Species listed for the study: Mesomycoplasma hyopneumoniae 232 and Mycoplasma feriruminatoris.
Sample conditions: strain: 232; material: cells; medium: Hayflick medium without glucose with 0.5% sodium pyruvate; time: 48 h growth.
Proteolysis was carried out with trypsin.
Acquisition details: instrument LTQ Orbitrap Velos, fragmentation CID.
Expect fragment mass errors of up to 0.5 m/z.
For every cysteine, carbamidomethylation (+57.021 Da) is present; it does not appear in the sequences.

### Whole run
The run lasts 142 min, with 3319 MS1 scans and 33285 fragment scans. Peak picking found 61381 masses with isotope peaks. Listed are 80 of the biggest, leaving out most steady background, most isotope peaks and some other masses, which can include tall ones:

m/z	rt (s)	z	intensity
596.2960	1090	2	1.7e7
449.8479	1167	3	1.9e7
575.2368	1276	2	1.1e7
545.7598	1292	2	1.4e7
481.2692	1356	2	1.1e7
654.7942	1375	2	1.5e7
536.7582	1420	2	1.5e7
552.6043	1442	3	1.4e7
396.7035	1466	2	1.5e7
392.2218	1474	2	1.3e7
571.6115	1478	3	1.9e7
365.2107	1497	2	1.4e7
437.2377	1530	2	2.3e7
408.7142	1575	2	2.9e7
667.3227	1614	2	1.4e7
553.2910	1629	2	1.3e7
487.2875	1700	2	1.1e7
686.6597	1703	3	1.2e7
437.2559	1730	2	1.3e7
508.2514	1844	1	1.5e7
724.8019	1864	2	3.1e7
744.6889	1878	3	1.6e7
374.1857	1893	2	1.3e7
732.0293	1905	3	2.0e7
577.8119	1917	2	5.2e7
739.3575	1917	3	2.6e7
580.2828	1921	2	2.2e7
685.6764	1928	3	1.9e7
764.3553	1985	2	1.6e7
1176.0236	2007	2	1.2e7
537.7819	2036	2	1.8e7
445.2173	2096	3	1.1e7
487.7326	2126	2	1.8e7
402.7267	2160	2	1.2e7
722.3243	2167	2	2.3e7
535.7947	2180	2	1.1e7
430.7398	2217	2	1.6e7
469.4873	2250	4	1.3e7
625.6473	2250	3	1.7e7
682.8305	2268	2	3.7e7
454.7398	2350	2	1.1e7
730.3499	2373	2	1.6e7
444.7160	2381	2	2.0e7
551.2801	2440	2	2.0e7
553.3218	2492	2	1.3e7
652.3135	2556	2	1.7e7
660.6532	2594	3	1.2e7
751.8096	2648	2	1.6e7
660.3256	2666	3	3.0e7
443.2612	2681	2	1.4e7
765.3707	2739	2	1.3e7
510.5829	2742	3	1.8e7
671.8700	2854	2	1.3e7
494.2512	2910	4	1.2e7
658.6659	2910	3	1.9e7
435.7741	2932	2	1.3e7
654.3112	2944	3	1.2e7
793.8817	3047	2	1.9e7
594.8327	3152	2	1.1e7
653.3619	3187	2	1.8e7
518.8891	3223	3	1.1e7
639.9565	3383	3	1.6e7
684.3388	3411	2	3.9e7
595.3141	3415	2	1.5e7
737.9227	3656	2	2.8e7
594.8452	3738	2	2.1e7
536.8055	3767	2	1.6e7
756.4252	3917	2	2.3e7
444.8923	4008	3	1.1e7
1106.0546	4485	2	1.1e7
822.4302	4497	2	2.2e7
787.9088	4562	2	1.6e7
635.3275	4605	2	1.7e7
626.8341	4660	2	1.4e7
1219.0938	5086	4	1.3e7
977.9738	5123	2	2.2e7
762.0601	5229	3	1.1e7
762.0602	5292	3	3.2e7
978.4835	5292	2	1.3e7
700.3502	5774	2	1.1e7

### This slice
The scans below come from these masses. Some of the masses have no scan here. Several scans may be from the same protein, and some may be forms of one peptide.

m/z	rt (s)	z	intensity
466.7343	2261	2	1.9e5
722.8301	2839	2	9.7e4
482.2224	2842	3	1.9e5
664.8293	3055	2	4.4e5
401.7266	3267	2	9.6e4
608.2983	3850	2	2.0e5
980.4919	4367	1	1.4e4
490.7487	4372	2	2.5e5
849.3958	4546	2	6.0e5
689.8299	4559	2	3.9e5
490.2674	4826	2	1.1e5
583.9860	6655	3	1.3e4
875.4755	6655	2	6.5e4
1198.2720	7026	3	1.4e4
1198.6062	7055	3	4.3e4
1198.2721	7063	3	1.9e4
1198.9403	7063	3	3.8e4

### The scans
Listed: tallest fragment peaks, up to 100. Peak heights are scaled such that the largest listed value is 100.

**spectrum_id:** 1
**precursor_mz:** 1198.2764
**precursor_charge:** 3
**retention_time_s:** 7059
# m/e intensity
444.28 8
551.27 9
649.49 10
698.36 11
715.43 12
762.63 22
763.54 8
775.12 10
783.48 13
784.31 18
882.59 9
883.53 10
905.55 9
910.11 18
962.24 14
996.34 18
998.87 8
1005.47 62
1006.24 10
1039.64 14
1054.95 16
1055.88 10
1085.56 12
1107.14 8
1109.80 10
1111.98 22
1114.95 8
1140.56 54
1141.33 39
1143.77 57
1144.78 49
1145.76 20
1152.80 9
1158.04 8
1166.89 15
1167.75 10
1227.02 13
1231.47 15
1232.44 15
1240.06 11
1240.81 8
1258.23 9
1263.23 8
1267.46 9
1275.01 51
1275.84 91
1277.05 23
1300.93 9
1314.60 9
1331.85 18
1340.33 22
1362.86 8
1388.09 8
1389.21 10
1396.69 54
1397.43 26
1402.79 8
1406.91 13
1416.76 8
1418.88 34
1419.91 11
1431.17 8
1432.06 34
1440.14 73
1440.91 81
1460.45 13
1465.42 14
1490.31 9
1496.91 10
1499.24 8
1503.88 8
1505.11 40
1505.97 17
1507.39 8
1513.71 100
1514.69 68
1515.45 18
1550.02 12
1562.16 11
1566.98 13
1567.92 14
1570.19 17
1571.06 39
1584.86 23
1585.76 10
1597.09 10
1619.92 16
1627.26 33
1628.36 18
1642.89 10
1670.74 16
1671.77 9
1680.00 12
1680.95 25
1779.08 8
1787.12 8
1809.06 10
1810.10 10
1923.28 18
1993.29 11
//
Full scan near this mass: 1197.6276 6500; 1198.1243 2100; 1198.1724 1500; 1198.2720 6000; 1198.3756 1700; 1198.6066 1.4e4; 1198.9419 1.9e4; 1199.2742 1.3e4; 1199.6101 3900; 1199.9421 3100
Peptide: IGGINLFSNQAQAGNVSLENFGSMPHFLIQNFK, probability 0.99
Source protein: nicotinate phosphoribosyltransferase (mhp408, Q600P7, Mesomycoplasma hyopneumoniae)
Matched peaks:
1513.71 → y27++
1440.14 → y26++
1005.47 → y17++
1143.77 → y9
1140.56 → y20++
1144.78 → y9 isotope
1418.88 → y12
1627.26 → y29++
1584.86 → b16
762.63 → y6
1111.98 → y19++
1570.19 → y28++
1054.95 → y18++
1680.00 → y14
715.43 → b7
1419.91 → y12 isotope
1240.06 → y22++
649.49 → y5
1585.76 → b16 isotope
1809.06 → y15
1810.10 → y15 isotope
763.54 → y6 isotope

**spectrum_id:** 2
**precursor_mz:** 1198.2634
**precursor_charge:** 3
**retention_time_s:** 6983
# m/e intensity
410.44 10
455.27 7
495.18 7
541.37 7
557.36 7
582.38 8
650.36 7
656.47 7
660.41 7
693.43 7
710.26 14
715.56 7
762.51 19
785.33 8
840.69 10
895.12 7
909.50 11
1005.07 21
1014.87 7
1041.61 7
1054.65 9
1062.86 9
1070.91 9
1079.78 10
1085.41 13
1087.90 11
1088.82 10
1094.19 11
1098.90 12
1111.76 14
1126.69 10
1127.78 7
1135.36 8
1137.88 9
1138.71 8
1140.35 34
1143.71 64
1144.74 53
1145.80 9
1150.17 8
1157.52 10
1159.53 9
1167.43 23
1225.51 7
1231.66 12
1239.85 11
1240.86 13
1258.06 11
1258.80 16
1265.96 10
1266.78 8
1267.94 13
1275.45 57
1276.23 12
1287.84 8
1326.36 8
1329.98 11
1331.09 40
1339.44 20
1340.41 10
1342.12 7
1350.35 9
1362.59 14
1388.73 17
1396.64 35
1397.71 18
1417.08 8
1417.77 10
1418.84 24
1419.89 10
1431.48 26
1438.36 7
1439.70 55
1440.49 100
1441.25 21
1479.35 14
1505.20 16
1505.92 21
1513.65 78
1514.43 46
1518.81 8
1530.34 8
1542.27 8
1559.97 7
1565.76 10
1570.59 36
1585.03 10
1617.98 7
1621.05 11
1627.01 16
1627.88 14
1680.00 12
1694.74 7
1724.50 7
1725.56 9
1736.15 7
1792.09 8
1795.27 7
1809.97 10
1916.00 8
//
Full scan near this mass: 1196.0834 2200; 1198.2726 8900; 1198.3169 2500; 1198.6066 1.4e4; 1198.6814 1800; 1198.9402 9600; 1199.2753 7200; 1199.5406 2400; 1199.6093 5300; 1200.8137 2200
Same precursor as scan 1. Shared peaks include that scan's y17++, y18++, y19++, y20++, y22++, y26++, y27++ and y29++.
Peptide: IGGINLFSNQAQAGNVSLENFGSMPHFLIQNFK, probability 0.90
Source protein: nicotinate phosphoribosyltransferase (mhp408, Q600P7, Mesomycoplasma hyopneumoniae)
Matched peaks:
1513.65 → y27++
1143.71 → y9
1275.45 → y23++
1439.70 → y26++
1144.74 → y9 isotope
1396.64 → y25++
1140.35 → y20++
1418.84 → y12
1005.07 → y17++
1339.44 → y24++
762.51 → y6
1627.01 → y29++
1111.76 → y19++
1680.00 → y14
909.50 → y7
1239.85 → y22++
1419.89 → y12 isotope
1126.69 → y9-NH3
840.69 → y14++
1565.76 → y13
1054.65 → y18++
1014.87 → b20++
455.27 → b5
1617.98 → y29-H2O++
1127.78 → y9-NH3 isotope
715.56 → b7

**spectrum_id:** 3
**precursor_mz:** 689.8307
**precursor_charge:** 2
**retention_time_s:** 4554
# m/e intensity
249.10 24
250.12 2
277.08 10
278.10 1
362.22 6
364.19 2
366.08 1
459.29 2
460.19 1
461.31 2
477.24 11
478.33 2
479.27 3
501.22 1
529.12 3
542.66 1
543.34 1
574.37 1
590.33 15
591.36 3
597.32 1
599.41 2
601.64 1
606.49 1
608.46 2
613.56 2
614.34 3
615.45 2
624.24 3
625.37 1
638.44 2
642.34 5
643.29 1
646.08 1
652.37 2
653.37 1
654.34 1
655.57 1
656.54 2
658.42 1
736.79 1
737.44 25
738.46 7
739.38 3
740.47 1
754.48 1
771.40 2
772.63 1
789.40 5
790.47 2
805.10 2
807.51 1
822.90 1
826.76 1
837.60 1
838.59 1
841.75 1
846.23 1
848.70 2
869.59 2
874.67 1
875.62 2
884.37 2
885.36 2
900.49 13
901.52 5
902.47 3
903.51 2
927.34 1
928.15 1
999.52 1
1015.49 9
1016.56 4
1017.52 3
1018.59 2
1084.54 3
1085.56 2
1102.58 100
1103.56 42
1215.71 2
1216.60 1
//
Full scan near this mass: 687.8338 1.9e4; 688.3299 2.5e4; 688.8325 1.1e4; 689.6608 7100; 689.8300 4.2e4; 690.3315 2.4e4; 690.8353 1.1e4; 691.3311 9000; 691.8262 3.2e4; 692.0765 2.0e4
Peptide: YISDYFLDSQK, probability 0.99
Source protein: nicotinate phosphoribosyltransferase (mhp408, Q600P7, Mesomycoplasma hyopneumoniae)
Matched peaks:
1102.58 → y9
1103.56 → y9 isotope
737.44 → y6
249.10 → a2
590.33 → y5
900.49 → y7
477.24 → y4
277.08 → b2
1015.49 → y8
738.46 → y6 isotope
362.22 → y3
789.40 → b6
642.34 → b5
901.52 → y7 isotope
1016.56 → y8 isotope
479.27 → b4
591.36 → y5 isotope
902.47 → b7
1017.52 → b8
624.24 → b5-H2O
1084.54 → y9-H2O
614.34 → a5
771.40 → b6-H2O
1018.59 → b8 isotope
364.19 → b3
884.37 → b7-H2O
790.47 → b6 isotope
903.51 → b7 isotope
478.33 → y4 isotope
625.37 → b5-H2O isotope
643.29 → b5 isotope

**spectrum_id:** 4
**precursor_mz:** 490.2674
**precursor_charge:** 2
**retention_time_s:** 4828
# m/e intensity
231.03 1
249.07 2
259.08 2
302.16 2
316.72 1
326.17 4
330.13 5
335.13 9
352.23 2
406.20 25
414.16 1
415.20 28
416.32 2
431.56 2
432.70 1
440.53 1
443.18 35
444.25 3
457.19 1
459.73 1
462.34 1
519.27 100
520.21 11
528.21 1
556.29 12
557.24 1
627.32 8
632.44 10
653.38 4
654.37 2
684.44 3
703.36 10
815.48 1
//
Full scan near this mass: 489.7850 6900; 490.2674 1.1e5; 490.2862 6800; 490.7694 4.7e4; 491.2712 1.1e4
Peptide: EFAILAGMK, probability 0.99
Source protein: nicotinate phosphoribosyltransferase (mhp408, Q600P7, Mesomycoplasma hyopneumoniae)
Matched peaks:
519.27 → y5
443.18 → b4-H2O
406.20 → y4
556.29 → b5-H2O
520.21 → y5 isotope
632.44 → y6
703.36 → y7
335.13 → y3
627.32 → b6-H2O
330.13 → b3-H2O
444.25 → b4-H2O isotope
684.44 → b7-H2O
352.23 → y7++
249.07 → a2
557.24 → b5-H2O isotope

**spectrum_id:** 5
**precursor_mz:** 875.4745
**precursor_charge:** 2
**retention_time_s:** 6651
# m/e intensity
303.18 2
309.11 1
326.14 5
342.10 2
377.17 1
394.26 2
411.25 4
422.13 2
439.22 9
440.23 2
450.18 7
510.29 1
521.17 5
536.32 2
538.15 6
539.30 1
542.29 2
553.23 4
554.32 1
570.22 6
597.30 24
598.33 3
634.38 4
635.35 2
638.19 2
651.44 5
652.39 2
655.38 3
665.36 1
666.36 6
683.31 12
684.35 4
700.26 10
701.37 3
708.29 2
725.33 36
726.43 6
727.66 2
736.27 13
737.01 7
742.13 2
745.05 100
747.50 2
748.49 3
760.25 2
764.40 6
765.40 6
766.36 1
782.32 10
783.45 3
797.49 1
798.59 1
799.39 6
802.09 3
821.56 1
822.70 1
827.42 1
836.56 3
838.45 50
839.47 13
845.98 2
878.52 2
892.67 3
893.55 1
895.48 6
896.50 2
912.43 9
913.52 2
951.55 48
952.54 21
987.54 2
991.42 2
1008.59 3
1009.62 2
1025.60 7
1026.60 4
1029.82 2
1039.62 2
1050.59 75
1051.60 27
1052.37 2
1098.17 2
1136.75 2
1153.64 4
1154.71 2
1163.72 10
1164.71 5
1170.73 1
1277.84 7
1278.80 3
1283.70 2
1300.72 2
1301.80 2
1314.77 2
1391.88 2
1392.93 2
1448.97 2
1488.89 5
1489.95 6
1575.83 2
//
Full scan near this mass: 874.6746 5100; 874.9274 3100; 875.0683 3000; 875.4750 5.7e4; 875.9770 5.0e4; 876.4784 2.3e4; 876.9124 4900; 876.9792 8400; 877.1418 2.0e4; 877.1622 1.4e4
Peptide: FNPNNIVILQFFQR, probability 0.99
Source protein: nicotinate phosphoribosyltransferase (mhp408, Q600P7, Mesomycoplasma hyopneumoniae)
Matched peaks:
745.05 → y12++
1050.59 → y8
838.45 → y6
951.55 → y7
725.33 → y5
1051.60 → y8 isotope
597.30 → y4
952.54 → y7 isotope
839.47 → y6 isotope
683.31 → b6-NH3
782.32 → b7-NH3
700.26 → b6
1163.72 → y9
912.43 → b8
450.18 → y3
1277.84 → y10
1025.60 → b9
726.43 → y5 isotope
799.39 → b7
895.48 → b8-NH3
570.22 → b5-NH3
1488.89 → y12
1164.71 → y9 isotope
684.35 → b6-NH3 isotope
1153.64 → b10
1026.60 → b9 isotope
598.33 → y4 isotope
1008.59 → b9-NH3
783.45 → b7-NH3 isotope
701.37 → b6 isotope
802.09 → y13++
1278.80 → y10 isotope
1009.62 → b9-NH3 isotope
1392.93 → y11 isotope
1391.88 → y11
1154.71 → b10 isotope
913.52 → b8 isotope
303.18 → y2
1575.83 → b13
896.50 → b8-NH3 isotope
1300.72 → b11

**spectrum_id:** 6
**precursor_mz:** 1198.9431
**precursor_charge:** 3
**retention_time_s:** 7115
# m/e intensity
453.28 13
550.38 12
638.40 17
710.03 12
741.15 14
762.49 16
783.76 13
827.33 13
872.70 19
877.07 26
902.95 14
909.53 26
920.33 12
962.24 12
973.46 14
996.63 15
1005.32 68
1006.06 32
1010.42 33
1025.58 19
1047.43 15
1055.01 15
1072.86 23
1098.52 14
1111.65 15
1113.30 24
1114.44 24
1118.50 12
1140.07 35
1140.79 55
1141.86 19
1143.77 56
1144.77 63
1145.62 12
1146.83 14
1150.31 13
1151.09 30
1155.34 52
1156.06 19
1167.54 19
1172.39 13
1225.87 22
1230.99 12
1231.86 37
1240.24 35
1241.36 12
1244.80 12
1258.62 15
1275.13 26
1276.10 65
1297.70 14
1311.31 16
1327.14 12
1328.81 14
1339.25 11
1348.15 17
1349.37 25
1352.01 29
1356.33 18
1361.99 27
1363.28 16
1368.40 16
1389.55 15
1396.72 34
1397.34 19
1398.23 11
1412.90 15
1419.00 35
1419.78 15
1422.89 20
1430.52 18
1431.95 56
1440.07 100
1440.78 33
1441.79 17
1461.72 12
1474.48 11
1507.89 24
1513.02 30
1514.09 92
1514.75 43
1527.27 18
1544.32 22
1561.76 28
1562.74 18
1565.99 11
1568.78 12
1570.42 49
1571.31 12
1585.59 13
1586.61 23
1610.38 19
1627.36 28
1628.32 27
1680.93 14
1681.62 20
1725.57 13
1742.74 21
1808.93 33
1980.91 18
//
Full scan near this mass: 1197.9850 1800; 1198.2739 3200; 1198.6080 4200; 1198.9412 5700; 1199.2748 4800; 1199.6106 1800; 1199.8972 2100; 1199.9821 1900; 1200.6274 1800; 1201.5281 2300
Peptide: IGGINLFSNQAQ[Deamidated]AGNVSLENFGSMPHFLIQNFK selected as M+1, probability 0.45; IGGINLFSN[Deamidated]QAQAGNVSLENFGSMPHFLIQNFK selected as M+1, probability 0.20; IGGINLFSNQAQAGNVSLEN[Deamidated]FGSMPHFLIQNFK selected as M+1, probability 0.15; IGGINLFSNQAQAGN[Deamidated]VSLENFGSMPHFLIQNFK selected as M+1, probability 0.05
Source protein: nicotinate phosphoribosyltransferase (mhp408, Q600P7, Mesomycoplasma hyopneumoniae)
Matched peaks for the leading candidate:
1440.07 → y26++
1514.09 → y27++
1005.32 → y17++
1276.10 → y23++
1143.77 → y9
1570.42 → y28++
1140.07 → y20++
1419.00 → y12
1240.24 → y22++
1396.72 → y25++
1808.93 → y15
1006.06 → b20-H2O++
1627.36 → y29++
1361.99 → y11
909.53 → y7
762.49 → y6
1055.01 → y18++
1111.65 → y19++
1297.70 → b13-H2O
827.33 → y22+++
550.38 → b6-H2O
710.03 → y12++
1244.80 → b12
1565.99 → y13

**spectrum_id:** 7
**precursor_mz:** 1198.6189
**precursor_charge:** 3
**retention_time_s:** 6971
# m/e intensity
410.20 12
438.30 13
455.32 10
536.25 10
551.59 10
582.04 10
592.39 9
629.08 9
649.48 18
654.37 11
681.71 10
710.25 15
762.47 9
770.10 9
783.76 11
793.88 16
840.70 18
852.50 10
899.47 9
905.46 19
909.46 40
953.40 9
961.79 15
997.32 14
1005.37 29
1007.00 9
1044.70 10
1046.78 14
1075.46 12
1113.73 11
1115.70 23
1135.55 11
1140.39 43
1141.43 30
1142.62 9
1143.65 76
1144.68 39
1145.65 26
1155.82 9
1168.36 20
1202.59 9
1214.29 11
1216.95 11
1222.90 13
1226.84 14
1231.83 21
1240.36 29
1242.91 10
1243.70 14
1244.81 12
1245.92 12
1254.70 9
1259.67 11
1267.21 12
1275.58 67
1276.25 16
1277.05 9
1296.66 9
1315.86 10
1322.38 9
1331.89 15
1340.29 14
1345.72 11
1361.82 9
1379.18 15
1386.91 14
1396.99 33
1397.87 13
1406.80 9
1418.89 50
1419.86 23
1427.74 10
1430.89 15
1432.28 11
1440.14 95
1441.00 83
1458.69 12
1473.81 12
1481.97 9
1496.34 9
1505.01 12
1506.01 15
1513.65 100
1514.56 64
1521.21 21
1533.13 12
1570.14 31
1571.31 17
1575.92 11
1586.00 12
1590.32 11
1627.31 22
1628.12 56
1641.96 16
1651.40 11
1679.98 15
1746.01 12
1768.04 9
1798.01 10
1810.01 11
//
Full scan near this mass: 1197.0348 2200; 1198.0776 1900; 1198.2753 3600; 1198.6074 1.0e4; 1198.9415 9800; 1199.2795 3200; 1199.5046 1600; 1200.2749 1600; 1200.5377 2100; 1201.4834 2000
Relative to scan 1, this peptide measures about 1.03 Da heavier. The peaks in common include that scan's y9, y12, y20++, y22++, y26++, y27++, y28++ and y29++.
Peptide: IGGINLFSNQAQAGNVSLEN[Deamidated]FGSMPHFLIQNFK, probability 0.65; IGGINLFSNQAQAGN[Deamidated]VSLENFGSMPHFLIQNFK, probability 0.20
Source protein: nicotinate phosphoribosyltransferase (mhp408, Q600P7, Mesomycoplasma hyopneumoniae)
Matched peaks for the leading candidate:
1513.65 → y27++
1440.14 → y26++
1143.65 → y9
1275.58 → y23++
1418.89 → y12
1140.39 → y20++
909.46 → y7
1144.68 → y9 isotope
1396.99 → y25++
1570.14 → y28++
1240.36 → y22++
1115.70 → b11
1419.86 → y12 isotope
1627.31 → y29++
649.48 → y5
1243.70 → b12
1046.78 → y8
438.30 → b5-NH3
1244.81 → b12 isotope
1810.01 → y15
536.25 → y4
455.32 → b5
1044.70 → b10
762.47 → y6
899.47 → b9-NH3
1361.82 → y11

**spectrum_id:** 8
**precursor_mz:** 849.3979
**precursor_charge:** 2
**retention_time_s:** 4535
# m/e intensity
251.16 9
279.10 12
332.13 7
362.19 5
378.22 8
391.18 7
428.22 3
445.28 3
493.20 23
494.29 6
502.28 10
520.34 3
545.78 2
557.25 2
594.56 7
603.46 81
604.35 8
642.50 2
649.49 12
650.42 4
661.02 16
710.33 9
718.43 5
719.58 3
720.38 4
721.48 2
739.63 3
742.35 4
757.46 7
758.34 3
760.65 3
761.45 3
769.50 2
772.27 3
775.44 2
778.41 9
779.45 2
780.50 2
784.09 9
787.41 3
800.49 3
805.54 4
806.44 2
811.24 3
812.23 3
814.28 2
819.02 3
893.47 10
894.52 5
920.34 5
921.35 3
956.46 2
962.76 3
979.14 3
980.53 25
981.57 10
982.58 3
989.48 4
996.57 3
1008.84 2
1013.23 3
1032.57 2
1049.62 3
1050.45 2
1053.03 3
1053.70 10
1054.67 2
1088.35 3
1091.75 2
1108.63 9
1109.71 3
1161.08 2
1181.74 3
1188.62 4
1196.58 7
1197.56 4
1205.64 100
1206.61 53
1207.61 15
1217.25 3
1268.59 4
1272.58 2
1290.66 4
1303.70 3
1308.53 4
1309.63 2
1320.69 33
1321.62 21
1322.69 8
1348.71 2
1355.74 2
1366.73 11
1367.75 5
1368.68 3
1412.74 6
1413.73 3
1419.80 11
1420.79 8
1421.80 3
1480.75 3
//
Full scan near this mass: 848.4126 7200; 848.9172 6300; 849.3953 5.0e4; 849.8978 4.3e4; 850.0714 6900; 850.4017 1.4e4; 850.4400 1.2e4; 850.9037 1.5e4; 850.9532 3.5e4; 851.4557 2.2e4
Peptide: MFVDPQSDEFGINAK, probability 0.99
Source protein: nicotinate phosphoribosyltransferase (mhp408, Q600P7, Mesomycoplasma hyopneumoniae)
Matched peaks:
1205.64 → y11
603.46 → y11++
1206.61 → y11 isotope
1320.69 → y12
980.53 → y9
493.20 → b4
1321.62 → y12 isotope
661.02 → y12++
279.10 → b2
649.49 → y6
1419.80 → y13
1366.73 → b12
893.47 → y8
981.57 → y9 isotope
502.28 → y5
778.41 → y7
710.33 → y13++
1108.63 → y10
251.16 → a2
784.09 → y14++
1420.79 → y13 isotope
378.22 → b3
332.13 → y3
1196.58 → b10
494.29 → b4 isotope
894.52 → y8 isotope
1367.75 → b12 isotope
718.43 → b6
920.34 → b8
1197.56 → b10 isotope
650.42 → y6 isotope
805.54 → b7
1188.62 → y11-NH3
1049.62 → b9
921.35 → b8 isotope
761.45 → y7-NH3
1303.70 → y12-NH3
1109.71 → y10 isotope
445.28 → y4
1480.75 → b13
787.41 → b7-H2O
1050.45 → b9 isotope
806.44 → b7 isotope
1348.71 → b12-H2O
779.45 → y7 isotope

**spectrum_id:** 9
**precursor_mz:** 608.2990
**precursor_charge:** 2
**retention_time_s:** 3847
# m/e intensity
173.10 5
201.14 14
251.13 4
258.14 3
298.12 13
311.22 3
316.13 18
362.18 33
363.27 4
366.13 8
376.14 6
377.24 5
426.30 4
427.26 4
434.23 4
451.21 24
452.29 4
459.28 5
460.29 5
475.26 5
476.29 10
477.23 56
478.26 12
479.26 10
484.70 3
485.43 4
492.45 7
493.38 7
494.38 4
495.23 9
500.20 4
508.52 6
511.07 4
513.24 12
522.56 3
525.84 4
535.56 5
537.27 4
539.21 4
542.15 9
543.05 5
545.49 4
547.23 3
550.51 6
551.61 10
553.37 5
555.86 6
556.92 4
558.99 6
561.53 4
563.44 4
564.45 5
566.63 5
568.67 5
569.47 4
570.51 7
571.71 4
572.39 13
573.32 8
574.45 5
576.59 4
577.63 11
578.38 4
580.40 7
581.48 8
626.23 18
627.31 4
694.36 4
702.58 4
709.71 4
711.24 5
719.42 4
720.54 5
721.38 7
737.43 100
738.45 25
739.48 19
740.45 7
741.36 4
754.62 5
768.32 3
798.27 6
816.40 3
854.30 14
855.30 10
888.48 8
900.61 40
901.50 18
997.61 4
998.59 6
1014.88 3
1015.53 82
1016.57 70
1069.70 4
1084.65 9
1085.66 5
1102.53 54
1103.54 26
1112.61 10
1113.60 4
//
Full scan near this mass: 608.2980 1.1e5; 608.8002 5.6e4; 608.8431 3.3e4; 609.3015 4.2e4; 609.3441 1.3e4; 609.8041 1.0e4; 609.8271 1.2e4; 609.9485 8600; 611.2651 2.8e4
Against scan 3, the neutral mass is about 163.06 Da lighter. Shared peaks include that scan's y3, y4, y6, y7, y8 and y9. Moved by the same mass: scan 3's b3 to 201.14 (b2 here), b4 to 316.13 (b3 here), b5 to 479.26 (b4 here), b6 to 626.23 (b5 here), b8 to 854.30 (b7 here).
Peptide: ISDYFLDSQK, probability 0.99
Source protein: nicotinate phosphoribosyltransferase (mhp408, Q600P7, Mesomycoplasma hyopneumoniae)
Matched peaks:
737.43 → y6
1015.53 → y8
477.23 → y4
1102.53 → y9
900.61 → y7
362.18 → y3
1103.54 → y9 isotope
738.45 → y6 isotope
451.21 → a4
626.23 → b5
901.50 → y7 isotope
316.13 → b3
201.14 → b2
854.30 → b7
572.39 → y5-H2O
298.12 → b3-H2O
478.26 → y4 isotope
479.26 → b4
721.38 → b6-H2O
459.28 → y4-H2O
173.10 → a2
627.31 → b5 isotope
719.42 → y6-H2O
363.27 → y3 isotope
258.14 → y2-NH3

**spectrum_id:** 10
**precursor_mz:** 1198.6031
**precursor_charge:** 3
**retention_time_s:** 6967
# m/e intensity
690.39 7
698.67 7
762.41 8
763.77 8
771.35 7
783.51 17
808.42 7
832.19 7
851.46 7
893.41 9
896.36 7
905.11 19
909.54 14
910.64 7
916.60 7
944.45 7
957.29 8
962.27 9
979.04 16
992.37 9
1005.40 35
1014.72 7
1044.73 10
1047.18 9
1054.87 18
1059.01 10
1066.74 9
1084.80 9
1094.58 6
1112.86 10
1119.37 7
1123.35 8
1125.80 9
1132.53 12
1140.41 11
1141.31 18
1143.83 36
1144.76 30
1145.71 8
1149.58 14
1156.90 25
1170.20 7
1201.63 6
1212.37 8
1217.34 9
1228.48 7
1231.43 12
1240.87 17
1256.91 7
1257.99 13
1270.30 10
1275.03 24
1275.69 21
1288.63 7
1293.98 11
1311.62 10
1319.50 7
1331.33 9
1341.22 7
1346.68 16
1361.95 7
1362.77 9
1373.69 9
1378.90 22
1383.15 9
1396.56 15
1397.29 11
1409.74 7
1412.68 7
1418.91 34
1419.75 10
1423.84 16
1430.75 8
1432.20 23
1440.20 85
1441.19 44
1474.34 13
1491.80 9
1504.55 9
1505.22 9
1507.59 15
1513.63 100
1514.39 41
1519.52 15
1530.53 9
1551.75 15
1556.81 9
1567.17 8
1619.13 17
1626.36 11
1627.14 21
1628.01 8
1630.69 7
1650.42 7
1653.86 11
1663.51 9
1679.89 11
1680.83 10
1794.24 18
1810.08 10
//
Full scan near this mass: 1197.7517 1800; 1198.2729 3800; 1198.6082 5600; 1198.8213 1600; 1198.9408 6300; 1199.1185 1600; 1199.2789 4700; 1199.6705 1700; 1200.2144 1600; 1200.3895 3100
Compared with scan 1, the neutral mass is about 0.98 Da heavier. Recurring here: scan 1's y6, y9, y12, y17++, y26++ and y27++.
Peptide: IGGINLFSNQAQAGNVSLEN[Deamidated]FGSMPHFLIQNFK, probability 0.85; IGGINLFSNQAQAGN[Deamidated]VSLENFGSMPHFLIQNFK, probability 0.05
Source protein: nicotinate phosphoribosyltransferase (mhp408, Q600P7, Mesomycoplasma hyopneumoniae)
Matched peaks for the leading candidate:
1513.63 → y27++
1440.20 → y26++
1143.83 → y9
1005.40 → y17++
1418.91 → y12
1144.76 → y9 isotope
1275.03 → b25++ or y10
1275.69 → y23++
909.54 → y7
1044.73 → b10
1810.08 → y15
1419.75 → y12 isotope
1217.34 → b24-H2O++
893.41 → b18++
962.27 → y16++
1125.80 → y9-H2O
1123.35 → y30+++
762.41 → y6
698.67 → b7-NH3
910.64 → y7 isotope
1256.91 → y10-H2O
1361.95 → y11
916.60 → b9

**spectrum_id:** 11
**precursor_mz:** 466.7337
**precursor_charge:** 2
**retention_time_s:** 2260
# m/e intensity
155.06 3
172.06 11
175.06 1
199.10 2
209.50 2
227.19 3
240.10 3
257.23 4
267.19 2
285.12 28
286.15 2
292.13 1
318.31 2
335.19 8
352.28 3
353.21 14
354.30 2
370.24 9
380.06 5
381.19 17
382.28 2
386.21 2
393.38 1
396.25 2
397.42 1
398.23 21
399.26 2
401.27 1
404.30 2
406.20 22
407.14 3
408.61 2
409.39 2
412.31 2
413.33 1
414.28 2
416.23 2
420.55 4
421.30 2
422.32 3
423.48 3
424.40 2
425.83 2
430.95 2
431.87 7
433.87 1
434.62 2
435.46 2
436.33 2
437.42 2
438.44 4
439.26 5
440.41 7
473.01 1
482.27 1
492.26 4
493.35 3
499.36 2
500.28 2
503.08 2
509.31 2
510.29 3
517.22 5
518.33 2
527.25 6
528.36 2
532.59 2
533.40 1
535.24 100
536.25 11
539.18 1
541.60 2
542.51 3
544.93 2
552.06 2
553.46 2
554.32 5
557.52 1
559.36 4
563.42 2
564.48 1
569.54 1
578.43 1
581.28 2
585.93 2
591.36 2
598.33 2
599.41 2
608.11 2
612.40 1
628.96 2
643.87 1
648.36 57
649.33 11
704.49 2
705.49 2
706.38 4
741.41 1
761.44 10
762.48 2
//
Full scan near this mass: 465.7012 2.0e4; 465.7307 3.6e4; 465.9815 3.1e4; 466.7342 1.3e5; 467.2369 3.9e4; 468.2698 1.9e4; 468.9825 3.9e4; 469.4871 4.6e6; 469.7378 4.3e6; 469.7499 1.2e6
Peptide: GNLIEACR, probability 0.99
Source protein: nicotinate phosphoribosyltransferase (mhp408, Q600P7, Mesomycoplasma hyopneumoniae)
Matched peaks:
535.24 → y4
648.36 → y5
285.12 → b3
406.20 → y3
398.23 → b4
381.19 → b4-NH3 or y6++
172.06 → b2
536.25 → y4 isotope
649.33 → y5 isotope
761.44 → y6
370.24 → a4
335.19 → y2
527.25 → b5
517.22 → y4-H2O
257.23 → a3
510.29 → b5-NH3
155.06 → b2-NH3
407.14 → y3 isotope
267.19 → b3-H2O
598.33 → b6
528.36 → b5 isotope
399.26 → b4 isotope
518.33 → y4-H2O isotope
762.48 → y6 isotope

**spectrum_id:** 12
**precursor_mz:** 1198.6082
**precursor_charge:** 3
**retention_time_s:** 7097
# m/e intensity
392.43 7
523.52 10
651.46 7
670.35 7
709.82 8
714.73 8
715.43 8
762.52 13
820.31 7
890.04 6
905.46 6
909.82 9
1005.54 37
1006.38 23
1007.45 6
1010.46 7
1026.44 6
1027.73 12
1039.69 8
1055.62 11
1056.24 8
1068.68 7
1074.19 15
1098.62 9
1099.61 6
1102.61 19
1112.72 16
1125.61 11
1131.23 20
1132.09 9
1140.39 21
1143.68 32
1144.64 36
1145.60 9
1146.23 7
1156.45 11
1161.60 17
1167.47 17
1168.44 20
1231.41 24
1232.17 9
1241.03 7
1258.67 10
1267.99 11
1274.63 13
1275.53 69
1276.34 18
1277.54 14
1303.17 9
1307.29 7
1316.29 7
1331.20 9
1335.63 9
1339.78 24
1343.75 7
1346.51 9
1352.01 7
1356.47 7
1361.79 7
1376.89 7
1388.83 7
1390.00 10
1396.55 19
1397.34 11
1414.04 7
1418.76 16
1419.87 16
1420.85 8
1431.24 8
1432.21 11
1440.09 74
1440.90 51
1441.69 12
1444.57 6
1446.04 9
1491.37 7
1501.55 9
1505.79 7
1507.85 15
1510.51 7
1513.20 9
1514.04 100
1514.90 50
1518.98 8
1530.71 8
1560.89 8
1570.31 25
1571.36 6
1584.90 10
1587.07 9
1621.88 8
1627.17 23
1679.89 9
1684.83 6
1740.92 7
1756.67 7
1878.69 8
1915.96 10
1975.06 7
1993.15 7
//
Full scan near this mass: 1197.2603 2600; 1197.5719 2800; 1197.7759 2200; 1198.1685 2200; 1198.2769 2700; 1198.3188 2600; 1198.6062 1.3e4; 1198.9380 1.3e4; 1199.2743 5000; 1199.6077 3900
Same precursor as scan 10, but 2 min later. Shared peaks include that scan's y6, y9, y11, y12, y17++, y23++, y26++ and y27++.
Peptide: IGGINLFSNQAQAGNVSLEN[Deamidated]FGSMPHFLIQNFK, probability 0.85
Source protein: nicotinate phosphoribosyltransferase (mhp408, Q600P7, Mesomycoplasma hyopneumoniae)
Matched peaks:
1514.04 → y27++
1440.09 → y26++
1275.53 → y23++
1005.54 → y17++
1143.68 → y9
1570.31 → y28++
1339.78 → y24++
1627.17 → y29++
1140.39 → y20++
1396.55 → y25++
1418.76 → y12
1419.87 → y12 isotope
762.52 → y6
1274.63 → y10
1125.61 → y9-H2O
1584.90 → b16 or b30-H2O++
1098.62 → b11-NH3
715.43 → b7
709.82 → y12++
1431.24 → y26-H2O++
1361.79 → y11
1740.92 → y32++
1099.61 → b11-NH3 isotope
1026.44 → b10-H2O
905.46 → y15++

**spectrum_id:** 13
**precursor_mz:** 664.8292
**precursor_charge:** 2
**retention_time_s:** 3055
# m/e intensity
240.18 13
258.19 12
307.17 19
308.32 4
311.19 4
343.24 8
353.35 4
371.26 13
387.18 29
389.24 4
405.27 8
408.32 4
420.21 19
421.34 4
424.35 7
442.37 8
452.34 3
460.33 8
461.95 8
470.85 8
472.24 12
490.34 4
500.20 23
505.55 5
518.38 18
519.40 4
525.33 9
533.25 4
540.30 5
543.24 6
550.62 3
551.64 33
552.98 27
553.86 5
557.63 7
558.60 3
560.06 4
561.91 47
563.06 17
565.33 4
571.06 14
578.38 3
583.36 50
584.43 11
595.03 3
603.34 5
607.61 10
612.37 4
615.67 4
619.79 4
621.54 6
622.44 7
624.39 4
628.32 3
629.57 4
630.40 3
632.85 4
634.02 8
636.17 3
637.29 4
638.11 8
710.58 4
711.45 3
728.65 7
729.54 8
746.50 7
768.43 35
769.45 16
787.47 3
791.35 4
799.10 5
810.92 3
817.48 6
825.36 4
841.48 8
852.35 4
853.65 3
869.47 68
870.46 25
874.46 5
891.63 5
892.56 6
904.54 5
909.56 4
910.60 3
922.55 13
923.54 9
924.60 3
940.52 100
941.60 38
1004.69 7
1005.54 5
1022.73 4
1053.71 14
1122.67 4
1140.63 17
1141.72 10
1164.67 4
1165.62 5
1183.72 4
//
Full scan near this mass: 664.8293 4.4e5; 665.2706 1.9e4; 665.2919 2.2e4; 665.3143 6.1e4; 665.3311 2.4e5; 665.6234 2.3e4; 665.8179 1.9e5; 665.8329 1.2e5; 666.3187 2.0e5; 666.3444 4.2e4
Peptide: STSIATNAYLCK, probability 0.99
Source protein: nicotinate phosphoribosyltransferase (mhp408, Q600P7, Mesomycoplasma hyopneumoniae)
Matched peaks:
940.52 → y8
869.47 → y7
583.36 → y4
561.91 → y10-H2O++
941.60 → y8 isotope
768.43 → y6
870.46 → y7 isotope
307.17 → y2
420.21 → y3
518.38 → y9-H2O++
1140.63 → y10
769.45 → y6 isotope
571.06 → y10++
1053.71 → y9
371.26 → b4-H2O
922.55 → y8-H2O
258.19 → b3-H2O
584.43 → y4 isotope
1141.72 → y10 isotope
923.54 → y8-H2O isotope
442.37 → b5-H2O
460.33 → b5
746.50 → b8
543.24 → b6-H2O
1165.62 → b11-NH3
1164.67 → b11-H2O
1122.67 → y10-H2O
389.24 → b4
565.33 → y4-H2O
421.34 → y3 isotope
909.56 → b9

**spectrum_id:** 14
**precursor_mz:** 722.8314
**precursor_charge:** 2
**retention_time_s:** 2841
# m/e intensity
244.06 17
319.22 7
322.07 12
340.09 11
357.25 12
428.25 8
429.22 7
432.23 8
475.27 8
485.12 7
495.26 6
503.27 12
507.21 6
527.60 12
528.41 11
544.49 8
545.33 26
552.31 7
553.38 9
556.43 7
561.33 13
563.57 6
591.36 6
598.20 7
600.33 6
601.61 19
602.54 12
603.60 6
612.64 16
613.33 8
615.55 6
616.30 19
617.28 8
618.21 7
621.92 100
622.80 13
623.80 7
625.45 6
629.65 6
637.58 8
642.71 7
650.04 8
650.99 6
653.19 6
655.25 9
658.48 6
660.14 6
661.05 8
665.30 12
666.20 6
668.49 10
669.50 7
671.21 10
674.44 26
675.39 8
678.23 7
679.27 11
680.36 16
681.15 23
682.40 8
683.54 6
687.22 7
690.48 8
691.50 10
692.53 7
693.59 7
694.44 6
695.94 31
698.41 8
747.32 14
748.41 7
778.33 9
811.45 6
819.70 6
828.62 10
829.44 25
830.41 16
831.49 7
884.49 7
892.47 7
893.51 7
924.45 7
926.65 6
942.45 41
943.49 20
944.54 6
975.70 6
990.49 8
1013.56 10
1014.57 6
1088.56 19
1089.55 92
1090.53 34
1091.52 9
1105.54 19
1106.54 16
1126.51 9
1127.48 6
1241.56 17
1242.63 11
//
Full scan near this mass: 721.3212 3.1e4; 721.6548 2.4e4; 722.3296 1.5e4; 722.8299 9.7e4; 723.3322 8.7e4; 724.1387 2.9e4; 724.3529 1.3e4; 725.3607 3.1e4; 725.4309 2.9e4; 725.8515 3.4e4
Peptide: SDHYLMHEIDGK, probability 0.99
Source protein: nicotinate phosphoribosyltransferase (mhp408, Q600P7, Mesomycoplasma hyopneumoniae)
Matched peaks:
621.92 → y10++
942.45 → y8
829.44 → y7
943.49 → y8 isotope
1105.54 → y9
1088.56 → y9-NH3
616.30 → b5
1241.56 → b10
1106.54 → y9 isotope
830.41 → y7 isotope
680.36 → y6-H2O
747.32 → b6
561.33 → y5
503.27 → b4
322.07 → b3-H2O
1242.63 → y10
340.09 → b3
1013.56 → b8
553.38 → y9++
1126.51 → b9
698.41 → y6
475.27 → a4
432.23 → y4
617.28 → b5 isotope
319.22 → y3
884.49 → b7
748.41 → b6 isotope
485.12 → b4-H2O
924.45 → y8-H2O
598.20 → b5-H2O
811.45 → y7-H2O
1014.57 → b8 isotope
1127.48 → b9 isotope

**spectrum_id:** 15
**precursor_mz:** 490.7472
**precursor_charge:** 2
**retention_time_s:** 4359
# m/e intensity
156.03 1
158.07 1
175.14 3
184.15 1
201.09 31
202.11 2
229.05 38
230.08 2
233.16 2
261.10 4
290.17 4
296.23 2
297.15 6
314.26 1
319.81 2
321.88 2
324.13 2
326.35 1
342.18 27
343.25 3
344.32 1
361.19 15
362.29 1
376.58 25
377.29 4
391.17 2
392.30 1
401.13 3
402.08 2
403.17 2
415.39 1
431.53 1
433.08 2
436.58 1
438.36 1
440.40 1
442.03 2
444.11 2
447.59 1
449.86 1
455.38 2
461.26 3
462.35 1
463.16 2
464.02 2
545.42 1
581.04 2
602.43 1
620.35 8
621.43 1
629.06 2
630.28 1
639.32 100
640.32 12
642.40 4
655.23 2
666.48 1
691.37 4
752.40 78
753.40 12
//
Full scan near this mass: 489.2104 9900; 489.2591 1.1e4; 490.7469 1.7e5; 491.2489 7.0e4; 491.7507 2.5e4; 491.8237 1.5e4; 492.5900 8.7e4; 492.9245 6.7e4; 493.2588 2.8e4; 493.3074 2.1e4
Peptide: DIIFMADR, probability 0.99
Source protein: nicotinate phosphoribosyltransferase (mhp408, Q600P7, Mesomycoplasma hyopneumoniae)
Matched peaks:
639.32 → y5
752.40 → y6
229.05 → b2
201.09 → a2
342.18 → b3
376.58 → y6++
361.19 → y3
753.40 → y6 isotope
640.32 → y5 isotope
620.35 → b5
290.17 → y2
691.37 → b6
461.26 → a4
175.14 → y1
324.13 → b3-H2O
621.43 → b5 isotope
362.29 → y3 isotope

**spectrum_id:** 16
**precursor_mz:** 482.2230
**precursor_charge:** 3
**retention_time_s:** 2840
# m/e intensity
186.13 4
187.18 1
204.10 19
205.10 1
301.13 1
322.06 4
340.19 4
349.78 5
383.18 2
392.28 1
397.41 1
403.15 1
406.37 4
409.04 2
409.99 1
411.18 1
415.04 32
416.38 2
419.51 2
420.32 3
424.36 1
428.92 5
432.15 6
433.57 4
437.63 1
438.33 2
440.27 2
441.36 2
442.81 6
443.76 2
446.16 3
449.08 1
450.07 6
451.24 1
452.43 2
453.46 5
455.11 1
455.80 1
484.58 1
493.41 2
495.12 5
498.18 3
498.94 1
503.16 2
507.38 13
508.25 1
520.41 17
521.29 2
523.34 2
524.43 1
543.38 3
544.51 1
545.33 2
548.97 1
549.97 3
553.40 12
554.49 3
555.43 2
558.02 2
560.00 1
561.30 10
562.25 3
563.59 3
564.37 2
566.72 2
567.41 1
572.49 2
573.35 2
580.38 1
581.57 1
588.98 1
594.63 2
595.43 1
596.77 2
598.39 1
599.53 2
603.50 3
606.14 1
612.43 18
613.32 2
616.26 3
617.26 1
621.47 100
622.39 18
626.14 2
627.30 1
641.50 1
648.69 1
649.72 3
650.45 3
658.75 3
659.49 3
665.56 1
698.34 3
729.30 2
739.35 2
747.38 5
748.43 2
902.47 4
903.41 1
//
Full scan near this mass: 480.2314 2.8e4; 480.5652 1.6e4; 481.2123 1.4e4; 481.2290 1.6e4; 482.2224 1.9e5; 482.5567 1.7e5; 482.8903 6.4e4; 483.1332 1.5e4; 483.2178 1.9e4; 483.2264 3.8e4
Same neutral mass as scan 14, in a different charge state and at about the same time. Shared peaks include that scan's b3, b5, b6, y4, y5, y6 and y9++.
Peptide: SDHYLMHEIDGK, probability 0.99
Source protein: nicotinate phosphoribosyltransferase (mhp408, Q600P7, Mesomycoplasma hyopneumoniae)
Matched peaks:
621.47 → b10++
415.04 → y10+++ or y7++
204.10 → y2
612.43 → b10-H2O++
507.38 → b8++
553.40 → y9++
561.30 → y5
432.15 → y4
442.81 → b7++
747.38 → b6
349.78 → y6++
340.19 → b3
698.34 → y6
616.26 → b5
562.25 → y5 isotope
543.38 → y5-H2O
748.43 → b6 isotope
617.26 → b5 isotope
544.51 → y5-H2O isotope

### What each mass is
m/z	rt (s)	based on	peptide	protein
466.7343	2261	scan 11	GNLIEACR	mhp408
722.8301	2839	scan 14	SDHYLMHEIDGK	mhp408
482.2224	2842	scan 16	SDHYLMHEIDGK	mhp408
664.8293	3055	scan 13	STSIATNAYLCK	mhp408
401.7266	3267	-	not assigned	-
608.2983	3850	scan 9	ISDYFLDSQK	mhp408
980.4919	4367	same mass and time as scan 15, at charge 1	DIIFMADR	mhp408
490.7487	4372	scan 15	DIIFMADR	mhp408
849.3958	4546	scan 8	MFVDPQSDEFGINAK	mhp408
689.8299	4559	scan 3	YISDYFLDSQK	mhp408
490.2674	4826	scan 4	EFAILAGMK	mhp408
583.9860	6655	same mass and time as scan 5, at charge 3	FNPNNIVILQFFQR	mhp408
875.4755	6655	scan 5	FNPNNIVILQFFQR	mhp408
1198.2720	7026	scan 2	IGGINLFSNQAQAGNVSLENFGSMPHFLIQNFK	mhp408
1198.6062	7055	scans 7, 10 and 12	IGGINLFSNQAQAGNVSLEN[Deamidated]FGSMPHFLIQNFK	mhp408
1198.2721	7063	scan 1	IGGINLFSNQAQAGNVSLENFGSMPHFLIQNFK	mhp408
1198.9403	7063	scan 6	IGGINLFSNQAQ[Deamidated]AGNVSLENFGSMPHFLIQNFK selected as M+1 (uncertain)	mhp408

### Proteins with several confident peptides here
- Scans 1, 2, 3, 4, 5, 6, 7, 8, 9, 10, 11, 12, 13, 14, 15 and 16: 10 peptides of nicotinate phosphoribosyltransferase (mhp408, Q600P7, Mesomycoplasma hyopneumoniae). These scans cover residues 9-19, 24-37, 39-47, 103-114, 121-140, 144-184 and 235-249 of its 337 residues.